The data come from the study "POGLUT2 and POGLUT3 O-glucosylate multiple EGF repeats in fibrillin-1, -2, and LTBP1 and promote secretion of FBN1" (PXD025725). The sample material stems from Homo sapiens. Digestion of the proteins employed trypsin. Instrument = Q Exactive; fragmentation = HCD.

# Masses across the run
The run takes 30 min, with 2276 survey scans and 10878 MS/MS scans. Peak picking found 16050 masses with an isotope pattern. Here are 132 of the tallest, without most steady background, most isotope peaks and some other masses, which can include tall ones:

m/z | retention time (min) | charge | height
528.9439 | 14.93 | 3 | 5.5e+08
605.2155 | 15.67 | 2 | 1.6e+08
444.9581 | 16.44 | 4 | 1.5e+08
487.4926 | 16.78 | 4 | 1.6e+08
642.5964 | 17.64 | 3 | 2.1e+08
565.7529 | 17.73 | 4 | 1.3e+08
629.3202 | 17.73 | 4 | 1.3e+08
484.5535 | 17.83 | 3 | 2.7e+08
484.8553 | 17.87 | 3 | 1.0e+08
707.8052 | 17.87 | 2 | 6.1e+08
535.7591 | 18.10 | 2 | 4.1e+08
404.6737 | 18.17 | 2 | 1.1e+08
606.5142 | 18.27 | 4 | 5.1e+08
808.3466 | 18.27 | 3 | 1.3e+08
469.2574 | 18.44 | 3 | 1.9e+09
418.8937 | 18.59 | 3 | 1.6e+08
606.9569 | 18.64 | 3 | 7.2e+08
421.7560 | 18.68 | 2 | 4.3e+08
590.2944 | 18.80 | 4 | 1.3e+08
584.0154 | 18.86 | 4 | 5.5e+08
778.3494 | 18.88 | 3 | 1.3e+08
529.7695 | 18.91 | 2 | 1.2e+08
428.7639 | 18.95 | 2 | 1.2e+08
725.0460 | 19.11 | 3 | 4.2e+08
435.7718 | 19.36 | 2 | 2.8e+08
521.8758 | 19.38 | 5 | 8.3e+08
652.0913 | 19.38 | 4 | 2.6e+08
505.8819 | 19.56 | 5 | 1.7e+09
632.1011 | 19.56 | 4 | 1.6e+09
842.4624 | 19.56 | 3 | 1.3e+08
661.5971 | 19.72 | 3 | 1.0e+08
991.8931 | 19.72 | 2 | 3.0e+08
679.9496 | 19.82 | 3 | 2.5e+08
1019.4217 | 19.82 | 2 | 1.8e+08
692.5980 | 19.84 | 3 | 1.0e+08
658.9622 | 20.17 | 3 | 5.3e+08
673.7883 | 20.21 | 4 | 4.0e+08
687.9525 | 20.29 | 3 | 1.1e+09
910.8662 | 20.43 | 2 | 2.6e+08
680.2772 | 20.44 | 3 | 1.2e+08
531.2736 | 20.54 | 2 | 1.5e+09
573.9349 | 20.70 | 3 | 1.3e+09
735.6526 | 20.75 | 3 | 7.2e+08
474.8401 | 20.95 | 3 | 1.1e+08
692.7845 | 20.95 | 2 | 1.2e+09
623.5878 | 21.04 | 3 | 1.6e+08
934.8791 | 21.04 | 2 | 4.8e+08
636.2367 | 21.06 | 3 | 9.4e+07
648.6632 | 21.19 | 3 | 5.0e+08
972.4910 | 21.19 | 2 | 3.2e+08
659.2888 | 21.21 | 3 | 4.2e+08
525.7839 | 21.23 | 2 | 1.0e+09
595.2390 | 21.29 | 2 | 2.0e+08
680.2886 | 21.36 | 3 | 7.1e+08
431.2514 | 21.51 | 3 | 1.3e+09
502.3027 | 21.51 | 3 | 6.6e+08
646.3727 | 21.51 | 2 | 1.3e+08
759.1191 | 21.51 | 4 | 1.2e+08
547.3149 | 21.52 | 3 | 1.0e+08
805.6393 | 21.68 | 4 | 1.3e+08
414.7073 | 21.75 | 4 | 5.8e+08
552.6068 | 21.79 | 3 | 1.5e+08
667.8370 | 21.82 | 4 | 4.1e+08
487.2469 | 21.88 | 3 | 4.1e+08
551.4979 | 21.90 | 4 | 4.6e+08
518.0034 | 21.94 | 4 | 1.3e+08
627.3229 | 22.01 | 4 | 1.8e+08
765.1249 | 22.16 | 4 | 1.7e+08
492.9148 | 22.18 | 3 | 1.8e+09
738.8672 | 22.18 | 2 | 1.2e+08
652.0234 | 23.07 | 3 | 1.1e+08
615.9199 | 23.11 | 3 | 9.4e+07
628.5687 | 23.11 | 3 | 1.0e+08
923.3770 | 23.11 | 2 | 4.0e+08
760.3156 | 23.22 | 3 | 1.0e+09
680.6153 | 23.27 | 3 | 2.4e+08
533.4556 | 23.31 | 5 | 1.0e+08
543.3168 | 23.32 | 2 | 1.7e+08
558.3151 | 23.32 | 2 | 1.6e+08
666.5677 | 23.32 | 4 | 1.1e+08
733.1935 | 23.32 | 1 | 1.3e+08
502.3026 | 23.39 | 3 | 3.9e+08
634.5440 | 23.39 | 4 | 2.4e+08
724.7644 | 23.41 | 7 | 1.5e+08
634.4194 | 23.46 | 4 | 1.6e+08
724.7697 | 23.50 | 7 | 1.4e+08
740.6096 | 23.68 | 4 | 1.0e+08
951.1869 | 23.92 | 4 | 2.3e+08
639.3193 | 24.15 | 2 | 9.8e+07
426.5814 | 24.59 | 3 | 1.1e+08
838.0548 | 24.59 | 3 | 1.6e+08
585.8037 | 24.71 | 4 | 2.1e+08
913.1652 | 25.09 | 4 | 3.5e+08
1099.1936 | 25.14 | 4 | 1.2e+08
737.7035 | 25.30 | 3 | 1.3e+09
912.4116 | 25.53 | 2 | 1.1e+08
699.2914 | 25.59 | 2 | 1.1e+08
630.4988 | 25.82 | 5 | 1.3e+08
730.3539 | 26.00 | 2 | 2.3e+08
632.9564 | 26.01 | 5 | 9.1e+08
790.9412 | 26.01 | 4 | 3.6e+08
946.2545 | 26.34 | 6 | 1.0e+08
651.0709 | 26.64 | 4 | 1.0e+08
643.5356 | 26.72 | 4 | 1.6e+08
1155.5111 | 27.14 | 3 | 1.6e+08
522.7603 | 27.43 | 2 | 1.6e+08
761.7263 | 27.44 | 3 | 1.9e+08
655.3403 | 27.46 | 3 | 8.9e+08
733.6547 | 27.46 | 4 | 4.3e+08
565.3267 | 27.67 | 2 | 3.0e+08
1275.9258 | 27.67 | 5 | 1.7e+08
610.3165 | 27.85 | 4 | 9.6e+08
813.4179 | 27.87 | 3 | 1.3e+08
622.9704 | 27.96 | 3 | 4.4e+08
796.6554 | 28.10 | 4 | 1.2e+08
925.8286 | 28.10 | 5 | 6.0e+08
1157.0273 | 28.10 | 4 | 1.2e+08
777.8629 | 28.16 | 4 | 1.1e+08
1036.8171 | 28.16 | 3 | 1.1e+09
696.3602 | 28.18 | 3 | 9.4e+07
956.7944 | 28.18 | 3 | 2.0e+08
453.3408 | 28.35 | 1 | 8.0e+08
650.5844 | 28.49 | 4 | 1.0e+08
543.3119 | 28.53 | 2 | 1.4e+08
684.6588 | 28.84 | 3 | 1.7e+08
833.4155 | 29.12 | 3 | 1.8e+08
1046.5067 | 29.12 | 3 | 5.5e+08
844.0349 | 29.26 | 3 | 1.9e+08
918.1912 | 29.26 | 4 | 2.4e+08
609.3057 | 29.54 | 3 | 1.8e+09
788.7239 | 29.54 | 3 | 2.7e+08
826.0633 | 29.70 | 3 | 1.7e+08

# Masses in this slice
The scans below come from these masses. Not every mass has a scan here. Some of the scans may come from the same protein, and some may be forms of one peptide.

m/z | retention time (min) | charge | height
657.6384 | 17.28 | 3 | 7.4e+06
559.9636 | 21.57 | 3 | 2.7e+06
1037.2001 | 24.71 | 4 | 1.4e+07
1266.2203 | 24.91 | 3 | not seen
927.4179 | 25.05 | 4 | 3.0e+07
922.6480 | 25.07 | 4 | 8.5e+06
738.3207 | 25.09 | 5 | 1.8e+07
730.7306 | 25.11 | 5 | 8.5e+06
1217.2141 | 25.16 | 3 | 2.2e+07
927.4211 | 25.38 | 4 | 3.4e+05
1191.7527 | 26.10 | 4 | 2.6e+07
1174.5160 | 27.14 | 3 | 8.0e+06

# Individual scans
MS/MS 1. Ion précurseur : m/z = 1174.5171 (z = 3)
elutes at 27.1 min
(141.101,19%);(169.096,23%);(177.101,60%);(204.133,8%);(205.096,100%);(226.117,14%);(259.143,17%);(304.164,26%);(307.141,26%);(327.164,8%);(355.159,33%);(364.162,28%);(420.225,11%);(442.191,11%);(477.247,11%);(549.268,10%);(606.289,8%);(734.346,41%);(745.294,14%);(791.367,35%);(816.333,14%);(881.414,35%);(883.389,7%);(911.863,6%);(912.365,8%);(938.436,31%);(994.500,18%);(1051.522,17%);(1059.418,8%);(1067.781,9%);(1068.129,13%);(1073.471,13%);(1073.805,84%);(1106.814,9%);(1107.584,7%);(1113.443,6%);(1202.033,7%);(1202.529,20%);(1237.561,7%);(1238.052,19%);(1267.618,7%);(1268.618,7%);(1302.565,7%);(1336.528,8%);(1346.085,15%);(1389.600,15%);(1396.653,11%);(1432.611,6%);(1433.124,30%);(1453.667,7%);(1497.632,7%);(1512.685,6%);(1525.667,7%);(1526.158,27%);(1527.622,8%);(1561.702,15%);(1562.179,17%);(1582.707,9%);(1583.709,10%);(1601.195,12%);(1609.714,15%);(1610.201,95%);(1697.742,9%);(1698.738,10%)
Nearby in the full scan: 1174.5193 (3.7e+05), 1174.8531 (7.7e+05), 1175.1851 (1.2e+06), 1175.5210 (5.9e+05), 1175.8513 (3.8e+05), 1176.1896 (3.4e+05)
Putative peptide: none found

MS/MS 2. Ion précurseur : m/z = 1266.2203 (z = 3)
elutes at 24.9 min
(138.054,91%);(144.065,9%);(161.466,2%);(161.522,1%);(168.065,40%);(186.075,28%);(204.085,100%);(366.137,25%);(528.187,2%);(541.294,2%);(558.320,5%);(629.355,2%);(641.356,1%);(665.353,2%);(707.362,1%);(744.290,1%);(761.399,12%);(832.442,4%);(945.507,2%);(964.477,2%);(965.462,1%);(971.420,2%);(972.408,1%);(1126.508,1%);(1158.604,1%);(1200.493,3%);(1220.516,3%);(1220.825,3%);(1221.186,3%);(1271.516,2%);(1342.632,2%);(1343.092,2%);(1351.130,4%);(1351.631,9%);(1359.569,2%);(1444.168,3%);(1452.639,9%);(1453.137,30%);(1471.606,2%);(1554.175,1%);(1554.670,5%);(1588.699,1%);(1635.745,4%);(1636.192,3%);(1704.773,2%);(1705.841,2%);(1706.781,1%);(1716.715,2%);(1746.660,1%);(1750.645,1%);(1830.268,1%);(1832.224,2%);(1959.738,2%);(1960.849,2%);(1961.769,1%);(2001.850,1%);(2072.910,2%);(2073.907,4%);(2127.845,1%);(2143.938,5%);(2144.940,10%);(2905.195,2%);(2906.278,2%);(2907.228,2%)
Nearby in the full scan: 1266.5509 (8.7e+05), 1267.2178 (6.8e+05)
Putative peptide: no confident match

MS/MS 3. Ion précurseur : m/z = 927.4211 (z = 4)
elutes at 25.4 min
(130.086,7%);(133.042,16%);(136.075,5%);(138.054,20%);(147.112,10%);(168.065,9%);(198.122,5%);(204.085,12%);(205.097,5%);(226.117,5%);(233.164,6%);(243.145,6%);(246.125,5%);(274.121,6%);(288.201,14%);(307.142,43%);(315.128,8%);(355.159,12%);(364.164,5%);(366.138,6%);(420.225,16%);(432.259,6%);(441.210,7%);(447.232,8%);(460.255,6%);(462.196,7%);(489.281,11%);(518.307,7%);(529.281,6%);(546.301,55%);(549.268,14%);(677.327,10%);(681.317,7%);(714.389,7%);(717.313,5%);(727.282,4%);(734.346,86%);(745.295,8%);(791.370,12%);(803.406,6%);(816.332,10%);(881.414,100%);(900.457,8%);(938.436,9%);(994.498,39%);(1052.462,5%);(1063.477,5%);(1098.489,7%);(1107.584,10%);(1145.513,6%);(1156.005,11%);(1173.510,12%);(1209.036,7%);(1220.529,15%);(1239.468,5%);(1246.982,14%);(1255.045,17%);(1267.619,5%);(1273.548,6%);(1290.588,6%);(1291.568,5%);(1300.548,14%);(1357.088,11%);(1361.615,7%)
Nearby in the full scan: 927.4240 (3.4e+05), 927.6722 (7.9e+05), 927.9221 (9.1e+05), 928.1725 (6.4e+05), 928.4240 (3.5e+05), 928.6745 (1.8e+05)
Putative peptide: GK(cam)GFVPAGESSSEAGGENYKDADEC(cam)LLFGQEIC(cam)K - 0.60; (cam)-GKGFVPAGESSSEAGGENYKDADEC(cam)LLFGQEIC(cam)K - 0.10; another sequence or form - 0.30
Localization is not certain.
Explained peaks (top candidate): y1 = 147.112, y2 = 307.142, y3 = 420.225, y4 = 549.268, y5 = 677.327, y6 = 734.346, y7 = 881.414, y7²⁺ = 441.210, y8 = 994.498, y9 = 1107.584, y10 = 1267.619, y20²⁺ = 1173.510, y21²⁺ = 1209.036, y22²⁺ = 1273.548, b2 = 243.145, b4 = 447.232, b5 = 546.301, b7 = 714.389, b9 = 900.457, b13 = 1290.588, b14 = 1361.615, b14²⁺ = 681.317, b22²⁺ = 1098.489, b23²⁺ = 1156.005, b24²⁺ = 1220.529, b25²⁺ = 1300.548, b26²⁺ = 1357.088, y1-NH3 = 130.086, b2-NH3 = 226.117, a5 = 518.307, int GF = 205.097, int C(cam)L-CO = 246.125, int C(cam)L = 274.121, int GQE = 315.128, int PAGE = 355.159, int FGQE = 462.196, int K(cam)GFV = 489.281, immonium C(cam) = 133.042, immonium Y = 136.075

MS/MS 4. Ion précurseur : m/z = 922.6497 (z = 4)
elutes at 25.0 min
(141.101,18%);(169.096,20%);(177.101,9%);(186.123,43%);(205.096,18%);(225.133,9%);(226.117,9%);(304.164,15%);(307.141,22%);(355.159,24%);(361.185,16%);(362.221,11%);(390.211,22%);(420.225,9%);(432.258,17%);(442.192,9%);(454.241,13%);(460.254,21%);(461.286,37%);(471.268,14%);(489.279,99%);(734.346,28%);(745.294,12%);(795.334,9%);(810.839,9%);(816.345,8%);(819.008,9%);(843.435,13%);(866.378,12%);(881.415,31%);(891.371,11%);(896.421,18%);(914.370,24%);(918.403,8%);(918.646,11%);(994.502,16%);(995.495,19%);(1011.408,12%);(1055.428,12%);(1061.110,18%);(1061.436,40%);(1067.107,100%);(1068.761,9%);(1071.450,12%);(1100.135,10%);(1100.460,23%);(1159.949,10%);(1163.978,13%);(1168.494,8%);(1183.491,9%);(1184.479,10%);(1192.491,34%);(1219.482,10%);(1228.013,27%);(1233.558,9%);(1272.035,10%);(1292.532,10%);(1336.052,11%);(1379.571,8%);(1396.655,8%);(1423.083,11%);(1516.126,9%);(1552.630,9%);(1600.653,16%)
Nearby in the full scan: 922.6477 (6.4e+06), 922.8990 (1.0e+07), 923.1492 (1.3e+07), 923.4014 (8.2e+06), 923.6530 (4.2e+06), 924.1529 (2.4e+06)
Putative peptide: GKGFVPAGESSSEAGGENYKDADEC(cam)LLFGQEIC(cam)K with a potassium ion in place of a proton (+37.956 Da) (unlocalised) - 0.90
Explained peaks: y2 = 307.141, y3 = 420.225, y6 = 734.346, y7 = 881.415, y8 = 994.502, y13²⁺ = 810.839, y19²⁺ = 1163.978, y20²⁺ = 1192.491, y20³⁺ = 795.334, y21²⁺ = 1228.013, y21³⁺ = 819.008, y22²⁺ = 1292.532, y23²⁺ = 1336.052, y24²⁺ = 1379.571, y25²⁺ = 1423.083, y27²⁺ = 1516.126, y29³⁺ = 1067.107, y30³⁺ = 1100.135, b2 = 186.123, b4 = 390.211, b5 = 489.279, b9 = 843.435, b13 = 1233.558, y20-H2O²⁺ = 1183.491, b2-NH3 = 169.096, b3-H2O = 225.133, b3-NH3 = 226.117, b5-H2O = 471.268, a5 = 461.286, int GF-CO = 177.101, int GF = 205.096, int GFV = 304.164, int PAGE = 355.159, int KGFV = 432.258, int PAGES = 442.192, y30³⁺ isotope = 1100.460

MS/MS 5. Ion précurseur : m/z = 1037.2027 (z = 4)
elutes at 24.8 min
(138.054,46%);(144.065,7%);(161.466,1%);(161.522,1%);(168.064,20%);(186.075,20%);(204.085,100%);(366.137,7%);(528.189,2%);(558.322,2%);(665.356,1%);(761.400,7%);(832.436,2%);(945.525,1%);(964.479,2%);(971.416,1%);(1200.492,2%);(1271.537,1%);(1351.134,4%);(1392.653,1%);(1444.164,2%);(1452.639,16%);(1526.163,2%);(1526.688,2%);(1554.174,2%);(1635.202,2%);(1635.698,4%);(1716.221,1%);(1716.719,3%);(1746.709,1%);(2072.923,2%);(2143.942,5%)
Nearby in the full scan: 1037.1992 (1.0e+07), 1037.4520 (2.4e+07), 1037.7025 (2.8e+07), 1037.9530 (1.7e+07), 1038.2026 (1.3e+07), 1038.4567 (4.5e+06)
Putative peptide: no confident match

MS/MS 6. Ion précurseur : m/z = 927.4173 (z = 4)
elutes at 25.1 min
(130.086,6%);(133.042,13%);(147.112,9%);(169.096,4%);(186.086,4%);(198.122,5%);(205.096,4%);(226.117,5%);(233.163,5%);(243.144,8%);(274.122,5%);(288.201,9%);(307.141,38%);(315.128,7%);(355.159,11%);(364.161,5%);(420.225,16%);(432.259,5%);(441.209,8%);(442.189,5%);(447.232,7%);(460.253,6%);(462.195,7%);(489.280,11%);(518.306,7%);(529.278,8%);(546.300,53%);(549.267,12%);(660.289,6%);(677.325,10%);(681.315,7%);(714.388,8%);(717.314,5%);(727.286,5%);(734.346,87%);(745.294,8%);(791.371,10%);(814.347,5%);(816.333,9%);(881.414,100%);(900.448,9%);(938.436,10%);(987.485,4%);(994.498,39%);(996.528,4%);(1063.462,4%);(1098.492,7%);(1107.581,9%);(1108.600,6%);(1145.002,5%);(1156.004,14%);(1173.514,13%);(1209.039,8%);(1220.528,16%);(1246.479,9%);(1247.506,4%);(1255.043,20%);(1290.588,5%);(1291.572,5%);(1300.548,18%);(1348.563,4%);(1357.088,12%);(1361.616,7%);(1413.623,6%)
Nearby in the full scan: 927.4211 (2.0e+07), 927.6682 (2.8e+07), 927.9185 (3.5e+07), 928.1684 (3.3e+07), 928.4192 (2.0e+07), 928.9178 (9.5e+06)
Relative to scan 4, the neutral mass is about 19.07 Da heavier. Recurring here: that scan's y2, y3, y6, y7 and y8. Shifted by that mass, divided by the ion's charge: scan 4's y19²⁺ to 1173.514 (y20²⁺ here).
Putative peptide: GK(cam)GFVPAGESSSEAGGENYKDADEC(cam)LLFGQEIC(cam)K - 0.60; (cam)-GKGFVPAGESSSEAGGENYKDADEC(cam)LLFGQEIC(cam)K - 0.05; another sequence or form - 0.35
Localization is not certain.
Explained peaks (top candidate): y1 = 147.112, y2 = 307.141, y3 = 420.225, y4 = 549.267, y5 = 677.325, y6 = 734.346, y7 = 881.414, y7²⁺ = 441.209, y8 = 994.498, y9 = 1107.581, y19²⁺ = 1145.002, y20²⁺ = 1173.514, y21²⁺ = 1209.039, b2 = 243.144, b4 = 447.232, b5 = 546.300, b7 = 714.388, b9 = 900.448, b10 = 987.485, b13 = 1290.588, b14 = 1361.616, b14²⁺ = 681.315, b22²⁺ = 1098.492, b23²⁺ = 1156.004, b24²⁺ = 1220.528, b25²⁺ = 1300.548, b26²⁺ = 1357.088, b27²⁺ = 1413.623, y1-NH3 = 130.086, y6-NH3 = 717.314, b2-NH3 = 226.117, b5-NH3 = 529.278, b26-NH3²⁺ = 1348.563, a5 = 518.306, int PA = 169.096, int GQ = 186.086, int GF = 205.096, int C(cam)L = 274.122, int GQE = 315.128, int PAGE = 355.159, int PAGES = 442.189, int FGQE = 462.195, int K(cam)GFV = 489.280, immonium C(cam) = 133.042

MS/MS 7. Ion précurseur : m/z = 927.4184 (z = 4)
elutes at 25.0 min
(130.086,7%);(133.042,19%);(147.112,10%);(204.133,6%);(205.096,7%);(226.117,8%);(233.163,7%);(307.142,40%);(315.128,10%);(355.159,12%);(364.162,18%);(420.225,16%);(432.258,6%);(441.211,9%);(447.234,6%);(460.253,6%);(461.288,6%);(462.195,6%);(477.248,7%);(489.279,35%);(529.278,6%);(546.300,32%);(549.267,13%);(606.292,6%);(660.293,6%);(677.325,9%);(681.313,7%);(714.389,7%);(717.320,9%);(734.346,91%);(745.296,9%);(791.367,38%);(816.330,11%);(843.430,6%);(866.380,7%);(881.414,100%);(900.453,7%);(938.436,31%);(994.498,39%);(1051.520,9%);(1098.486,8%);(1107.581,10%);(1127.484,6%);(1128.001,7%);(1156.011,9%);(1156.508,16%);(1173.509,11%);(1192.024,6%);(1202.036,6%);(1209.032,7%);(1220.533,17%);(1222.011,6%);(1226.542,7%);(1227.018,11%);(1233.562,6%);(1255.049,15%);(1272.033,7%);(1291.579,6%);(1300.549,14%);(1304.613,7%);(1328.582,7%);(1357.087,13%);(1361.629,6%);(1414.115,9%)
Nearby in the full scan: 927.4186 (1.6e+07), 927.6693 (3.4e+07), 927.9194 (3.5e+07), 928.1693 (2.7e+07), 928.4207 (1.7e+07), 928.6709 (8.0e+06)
Against scan 4, the neutral mass is about 19.07 Da heavier. The peaks in common include scan 4's y2, y3, y6, y7 and y8. Moved by the same mass, divided by the ion's charge: scan 4's y19²⁺ to 1173.509 (y20²⁺ here).
Putative peptide: GK(cam)GFVPAGESSSEAGGENYKDADEC(cam)LLFGQEIC(cam)K - 0.55; (cam)-GKGFVPAGESSSEAGGENYKDADEC(cam)LLFGQEIC(cam)K - 0.05; GKGFVPAGESSSEAGGENYK(cam)DADEC(cam)LLFGQEIC(cam)K - 0.05; another sequence or form - 0.35
Localization is not certain.
Explained peaks (top candidate): y1 = 147.112, y2 = 307.142, y3 = 420.225, y4 = 549.267, y5 = 677.325, y6 = 734.346, y7 = 881.414, y7²⁺ = 441.211, y8 = 994.498, y9 = 1107.581, y20²⁺ = 1173.509, y21²⁺ = 1209.032, b4 = 447.234, b5 = 546.300, b7 = 714.389, b9 = 900.453, b14 = 1361.629, b14²⁺ = 681.313, b22²⁺ = 1098.486, b23²⁺ = 1156.011, b24²⁺ = 1220.533, b25²⁺ = 1300.549, b26²⁺ = 1357.087, y1-NH3 = 130.086, y5-NH3 = 660.293, y6-NH3 = 717.320, b2-NH3 = 226.117, b5-NH3 = 529.278, int GF = 205.096, int GQE = 315.128, int PAGE = 355.159, int FGQE = 462.195, int K(cam)GFV = 489.279, immonium C(cam) = 133.042, b23²⁺ isotope = 1156.508

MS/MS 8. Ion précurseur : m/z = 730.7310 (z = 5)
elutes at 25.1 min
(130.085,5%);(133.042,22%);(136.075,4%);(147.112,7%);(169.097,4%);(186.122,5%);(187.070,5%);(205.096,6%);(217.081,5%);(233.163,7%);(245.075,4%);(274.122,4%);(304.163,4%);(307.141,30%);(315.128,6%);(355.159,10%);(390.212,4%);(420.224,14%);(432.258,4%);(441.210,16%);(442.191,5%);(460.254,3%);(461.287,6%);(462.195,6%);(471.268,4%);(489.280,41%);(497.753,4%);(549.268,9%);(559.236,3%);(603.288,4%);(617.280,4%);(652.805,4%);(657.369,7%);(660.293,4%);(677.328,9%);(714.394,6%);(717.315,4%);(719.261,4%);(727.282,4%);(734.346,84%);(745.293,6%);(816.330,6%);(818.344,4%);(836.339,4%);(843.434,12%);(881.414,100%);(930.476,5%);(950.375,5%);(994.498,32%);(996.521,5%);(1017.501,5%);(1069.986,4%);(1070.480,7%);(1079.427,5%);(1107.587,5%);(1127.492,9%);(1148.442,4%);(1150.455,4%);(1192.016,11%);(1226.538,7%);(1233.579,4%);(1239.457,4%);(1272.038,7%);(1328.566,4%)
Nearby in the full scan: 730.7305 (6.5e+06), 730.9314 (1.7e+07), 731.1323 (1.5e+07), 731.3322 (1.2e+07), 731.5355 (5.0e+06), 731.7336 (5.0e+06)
Relative to scan 4, this peptide measures about 37.95 Da lighter. Recurring here: scan 4's b5, b9, b13, y2, y3, y6, y7 and y8.
Putative peptide: GKGFVPAGESSSEAGGENYKDADEC(cam)LLFGQEIC(cam)K - 0.99
Explained peaks: y1 = 147.112, y2 = 307.141, y3 = 420.224, y4 = 549.268, y5 = 677.328, y6 = 734.346, y7 = 881.414, y7²⁺ = 441.210, y8 = 994.498, y8²⁺ = 497.753, y9 = 1107.587, b2 = 186.122, b4 = 390.212, b5 = 489.280, b7 = 657.369, b8 = 714.394, b9 = 843.434, b10 = 930.476, b11 = 1017.501, b13 = 1233.579, b13²⁺ = 617.280, b14²⁺ = 652.805, b22²⁺ = 1069.986, b23²⁺ = 1127.492, b24²⁺ = 1192.016, b25²⁺ = 1272.038, b26²⁺ = 1328.566, y1-NH3 = 130.085, y5-NH3 = 660.293, y6-NH3 = 717.315, b2-NH3 = 169.097, b5-H2O = 471.268, a5 = 461.287, int GE = 187.070, int GF = 205.096, int ES = 217.081, int DE = 245.075, int C(cam)L = 274.122, int GFV = 304.163, int GQE = 315.128, int PAGE = 355.159, int KGFV = 432.258, int PAGES = 442.191, int FGQE = 462.195, immonium C(cam) = 133.042, immonium Y = 136.075, b22²⁺ isotope = 1070.480

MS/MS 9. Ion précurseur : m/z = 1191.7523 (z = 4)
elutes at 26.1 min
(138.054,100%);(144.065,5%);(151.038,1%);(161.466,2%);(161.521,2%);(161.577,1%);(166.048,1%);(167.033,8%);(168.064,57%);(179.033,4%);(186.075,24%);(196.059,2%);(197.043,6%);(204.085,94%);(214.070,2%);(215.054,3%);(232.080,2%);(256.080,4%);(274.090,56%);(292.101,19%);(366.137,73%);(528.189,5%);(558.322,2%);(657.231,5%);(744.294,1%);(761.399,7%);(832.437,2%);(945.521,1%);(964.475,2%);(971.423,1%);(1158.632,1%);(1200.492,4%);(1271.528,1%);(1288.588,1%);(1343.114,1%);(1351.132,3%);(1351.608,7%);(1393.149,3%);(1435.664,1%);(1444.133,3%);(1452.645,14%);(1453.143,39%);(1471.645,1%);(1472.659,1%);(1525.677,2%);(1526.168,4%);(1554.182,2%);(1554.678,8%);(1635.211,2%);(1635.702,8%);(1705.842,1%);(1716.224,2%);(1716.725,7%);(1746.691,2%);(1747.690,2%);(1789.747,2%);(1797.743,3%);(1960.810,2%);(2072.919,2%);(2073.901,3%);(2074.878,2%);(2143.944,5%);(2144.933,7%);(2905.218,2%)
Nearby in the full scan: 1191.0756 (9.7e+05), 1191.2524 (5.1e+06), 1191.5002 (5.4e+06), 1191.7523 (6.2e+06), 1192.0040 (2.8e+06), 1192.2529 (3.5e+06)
Putative peptide: no confident match

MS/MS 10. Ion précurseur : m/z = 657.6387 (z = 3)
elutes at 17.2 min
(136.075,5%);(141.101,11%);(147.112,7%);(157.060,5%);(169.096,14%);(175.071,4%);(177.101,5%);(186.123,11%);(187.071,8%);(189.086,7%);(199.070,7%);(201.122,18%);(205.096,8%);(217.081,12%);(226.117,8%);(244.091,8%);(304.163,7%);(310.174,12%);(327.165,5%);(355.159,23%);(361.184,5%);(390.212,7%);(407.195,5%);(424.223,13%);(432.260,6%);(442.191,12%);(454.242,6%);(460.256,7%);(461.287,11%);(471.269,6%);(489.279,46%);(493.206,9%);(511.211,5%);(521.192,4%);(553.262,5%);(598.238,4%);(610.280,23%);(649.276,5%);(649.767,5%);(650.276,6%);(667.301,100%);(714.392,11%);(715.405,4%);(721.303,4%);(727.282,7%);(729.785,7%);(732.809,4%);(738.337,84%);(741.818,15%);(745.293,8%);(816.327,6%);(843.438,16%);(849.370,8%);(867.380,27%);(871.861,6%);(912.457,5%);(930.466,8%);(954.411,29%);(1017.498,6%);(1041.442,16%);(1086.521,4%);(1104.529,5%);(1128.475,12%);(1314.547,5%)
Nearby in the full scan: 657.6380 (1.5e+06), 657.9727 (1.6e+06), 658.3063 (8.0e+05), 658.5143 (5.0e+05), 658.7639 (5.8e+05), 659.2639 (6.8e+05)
Relative to scan 8, the neutral mass is about 1678.72 Da lighter. Recurring here: that scan's b2, b4, b5, b8, b9, b10, b11 and y1.
Putative peptide: GKGFVPAGESSSEAGGENYK - 0.99
Explained peaks: y1 = 147.112, y2 = 310.174, y4 = 553.262, y5 = 610.280, y6 = 667.301, y7 = 738.337, y8 = 867.380, y9 = 954.411, y10 = 1041.442, y11 = 1128.475, y13 = 1314.547, y15²⁺ = 741.818, b2 = 186.123, b4 = 390.212, b5 = 489.279, b8 = 714.392, b9 = 843.438, b10 = 930.466, b11 = 1017.498, b12 = 1104.529, y3-NH3 = 407.195, y6-NH3 = 650.276, y8-H2O = 849.370, y15-H2O²⁺ = 732.809, b2-NH3 = 169.096, b3-NH3 = 226.117, b5-H2O = 471.269, b10-H2O = 912.457, b12-H2O = 1086.521, a5 = 461.287, int SS-H2O = 157.060, int SS = 175.071, int GF-CO = 177.101, int GE = 187.071, int ES-CO = 189.086, int ES-H2O = 199.070, int GF = 205.096, int ES = 217.081, int EN = 244.091, int GFV = 304.163, int PAGE = 355.159, int KGFV = 432.260, int PAGES = 442.191, immonium Y = 136.075

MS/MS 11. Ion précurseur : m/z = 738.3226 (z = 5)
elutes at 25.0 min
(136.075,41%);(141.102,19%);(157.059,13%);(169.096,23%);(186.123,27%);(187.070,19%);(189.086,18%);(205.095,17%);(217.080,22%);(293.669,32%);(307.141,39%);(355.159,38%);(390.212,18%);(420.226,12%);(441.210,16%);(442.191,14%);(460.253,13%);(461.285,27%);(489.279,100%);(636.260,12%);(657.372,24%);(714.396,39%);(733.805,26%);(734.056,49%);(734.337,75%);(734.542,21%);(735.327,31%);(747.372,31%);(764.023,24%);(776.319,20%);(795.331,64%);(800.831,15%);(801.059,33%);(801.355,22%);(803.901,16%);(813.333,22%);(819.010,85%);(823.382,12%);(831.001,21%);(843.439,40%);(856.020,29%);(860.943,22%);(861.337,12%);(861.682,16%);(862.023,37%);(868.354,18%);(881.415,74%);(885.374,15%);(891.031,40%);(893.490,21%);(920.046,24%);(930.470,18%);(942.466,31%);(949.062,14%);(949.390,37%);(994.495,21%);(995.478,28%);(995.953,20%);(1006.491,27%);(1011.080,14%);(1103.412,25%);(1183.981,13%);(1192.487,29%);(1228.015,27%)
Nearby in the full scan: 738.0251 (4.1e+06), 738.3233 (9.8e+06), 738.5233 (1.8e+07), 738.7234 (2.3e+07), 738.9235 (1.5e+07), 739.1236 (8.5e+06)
The same neutral mass as scan 4, in a different charge state and at about the same time. A modification may sit on another residue here, which would move the fragments between the two sites. Recurring here: that scan's y3, y6, y7, y8, y20²⁺, y20³⁺, y21²⁺ and y21³⁺.
Putative peptide: GKGFVPAGESSSEAGGENYKDADEC(cam)LLFGQEIC(cam)K, carrying a potassium ion in place of a proton (+37.956 Da) at an undetermined site - 0.90
Explained peaks: y2 = 307.141, y3 = 420.226, y6 = 734.337, y7 = 881.415, y7²⁺ = 441.210, y8 = 994.495, y14²⁺ = 868.354, y19³⁺ = 776.319, y20²⁺ = 1192.487, y20³⁺ = 795.331, y21²⁺ = 1228.015, y21³⁺ = 819.010, y22³⁺ = 862.023, y23³⁺ = 891.031, y24³⁺ = 920.046, y25³⁺ = 949.062, y27³⁺ = 1011.080, b2 = 186.123, b4 = 390.212, b5 = 489.279, b6²⁺ = 293.669, b7 = 657.372, b8 = 714.396, b9 = 843.439, b10 = 930.470, y20-NH3²⁺ = 1183.981, b2-NH3 = 169.096, a5 = 461.285, int GE = 187.070, int ES-CO = 189.086, int GF = 205.095, int ES = 217.080, int PAGE = 355.159, int PAGES = 442.191, immonium Y = 136.075, y25³⁺ isotope = 949.390

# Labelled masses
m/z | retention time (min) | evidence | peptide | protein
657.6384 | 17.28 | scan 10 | GKGFVPAGESSSEAGGENYK | LTBP1
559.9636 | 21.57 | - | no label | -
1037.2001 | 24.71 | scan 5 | no label | -
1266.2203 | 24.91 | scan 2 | no label | -
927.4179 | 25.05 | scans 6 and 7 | GK(cam)GFVPAGESSSEAGGENYKDADEC(cam)LLFGQEIC(cam)K (uncertain) | LTBP1, if the peptide is right
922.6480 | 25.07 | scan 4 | GKGFVPAGESSSEAGGENYKDADEC(cam)LLFGQEIC(cam)K plus a potassium ion in place of a proton (+37.956 Da), site not determined | LTBP1
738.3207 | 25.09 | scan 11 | GKGFVPAGESSSEAGGENYKDADEC(cam)LLFGQEIC(cam)K with a potassium ion in place of a proton (+37.956 Da); the site is not settled | LTBP1
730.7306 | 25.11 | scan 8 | GKGFVPAGESSSEAGGENYKDADEC(cam)LLFGQEIC(cam)K | LTBP1
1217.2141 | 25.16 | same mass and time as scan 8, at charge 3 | GKGFVPAGESSSEAGGENYKDADEC(cam)LLFGQEIC(cam)K | LTBP1
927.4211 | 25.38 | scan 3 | GK(cam)GFVPAGESSSEAGGENYKDADEC(cam)LLFGQEIC(cam)K (uncertain) | LTBP1, if the peptide is right
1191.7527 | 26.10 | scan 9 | no label | -
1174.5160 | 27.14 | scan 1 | no label | -

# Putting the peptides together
- Scans 4, 8, 10 and 11: 2 peptides of Latent-transforming growth factor beta-binding protein 1 (LTBP1, Q14766). These scans cover residues 1404-1437 of its 1721 residues. Scans 3, 6 and 7 may belong here too.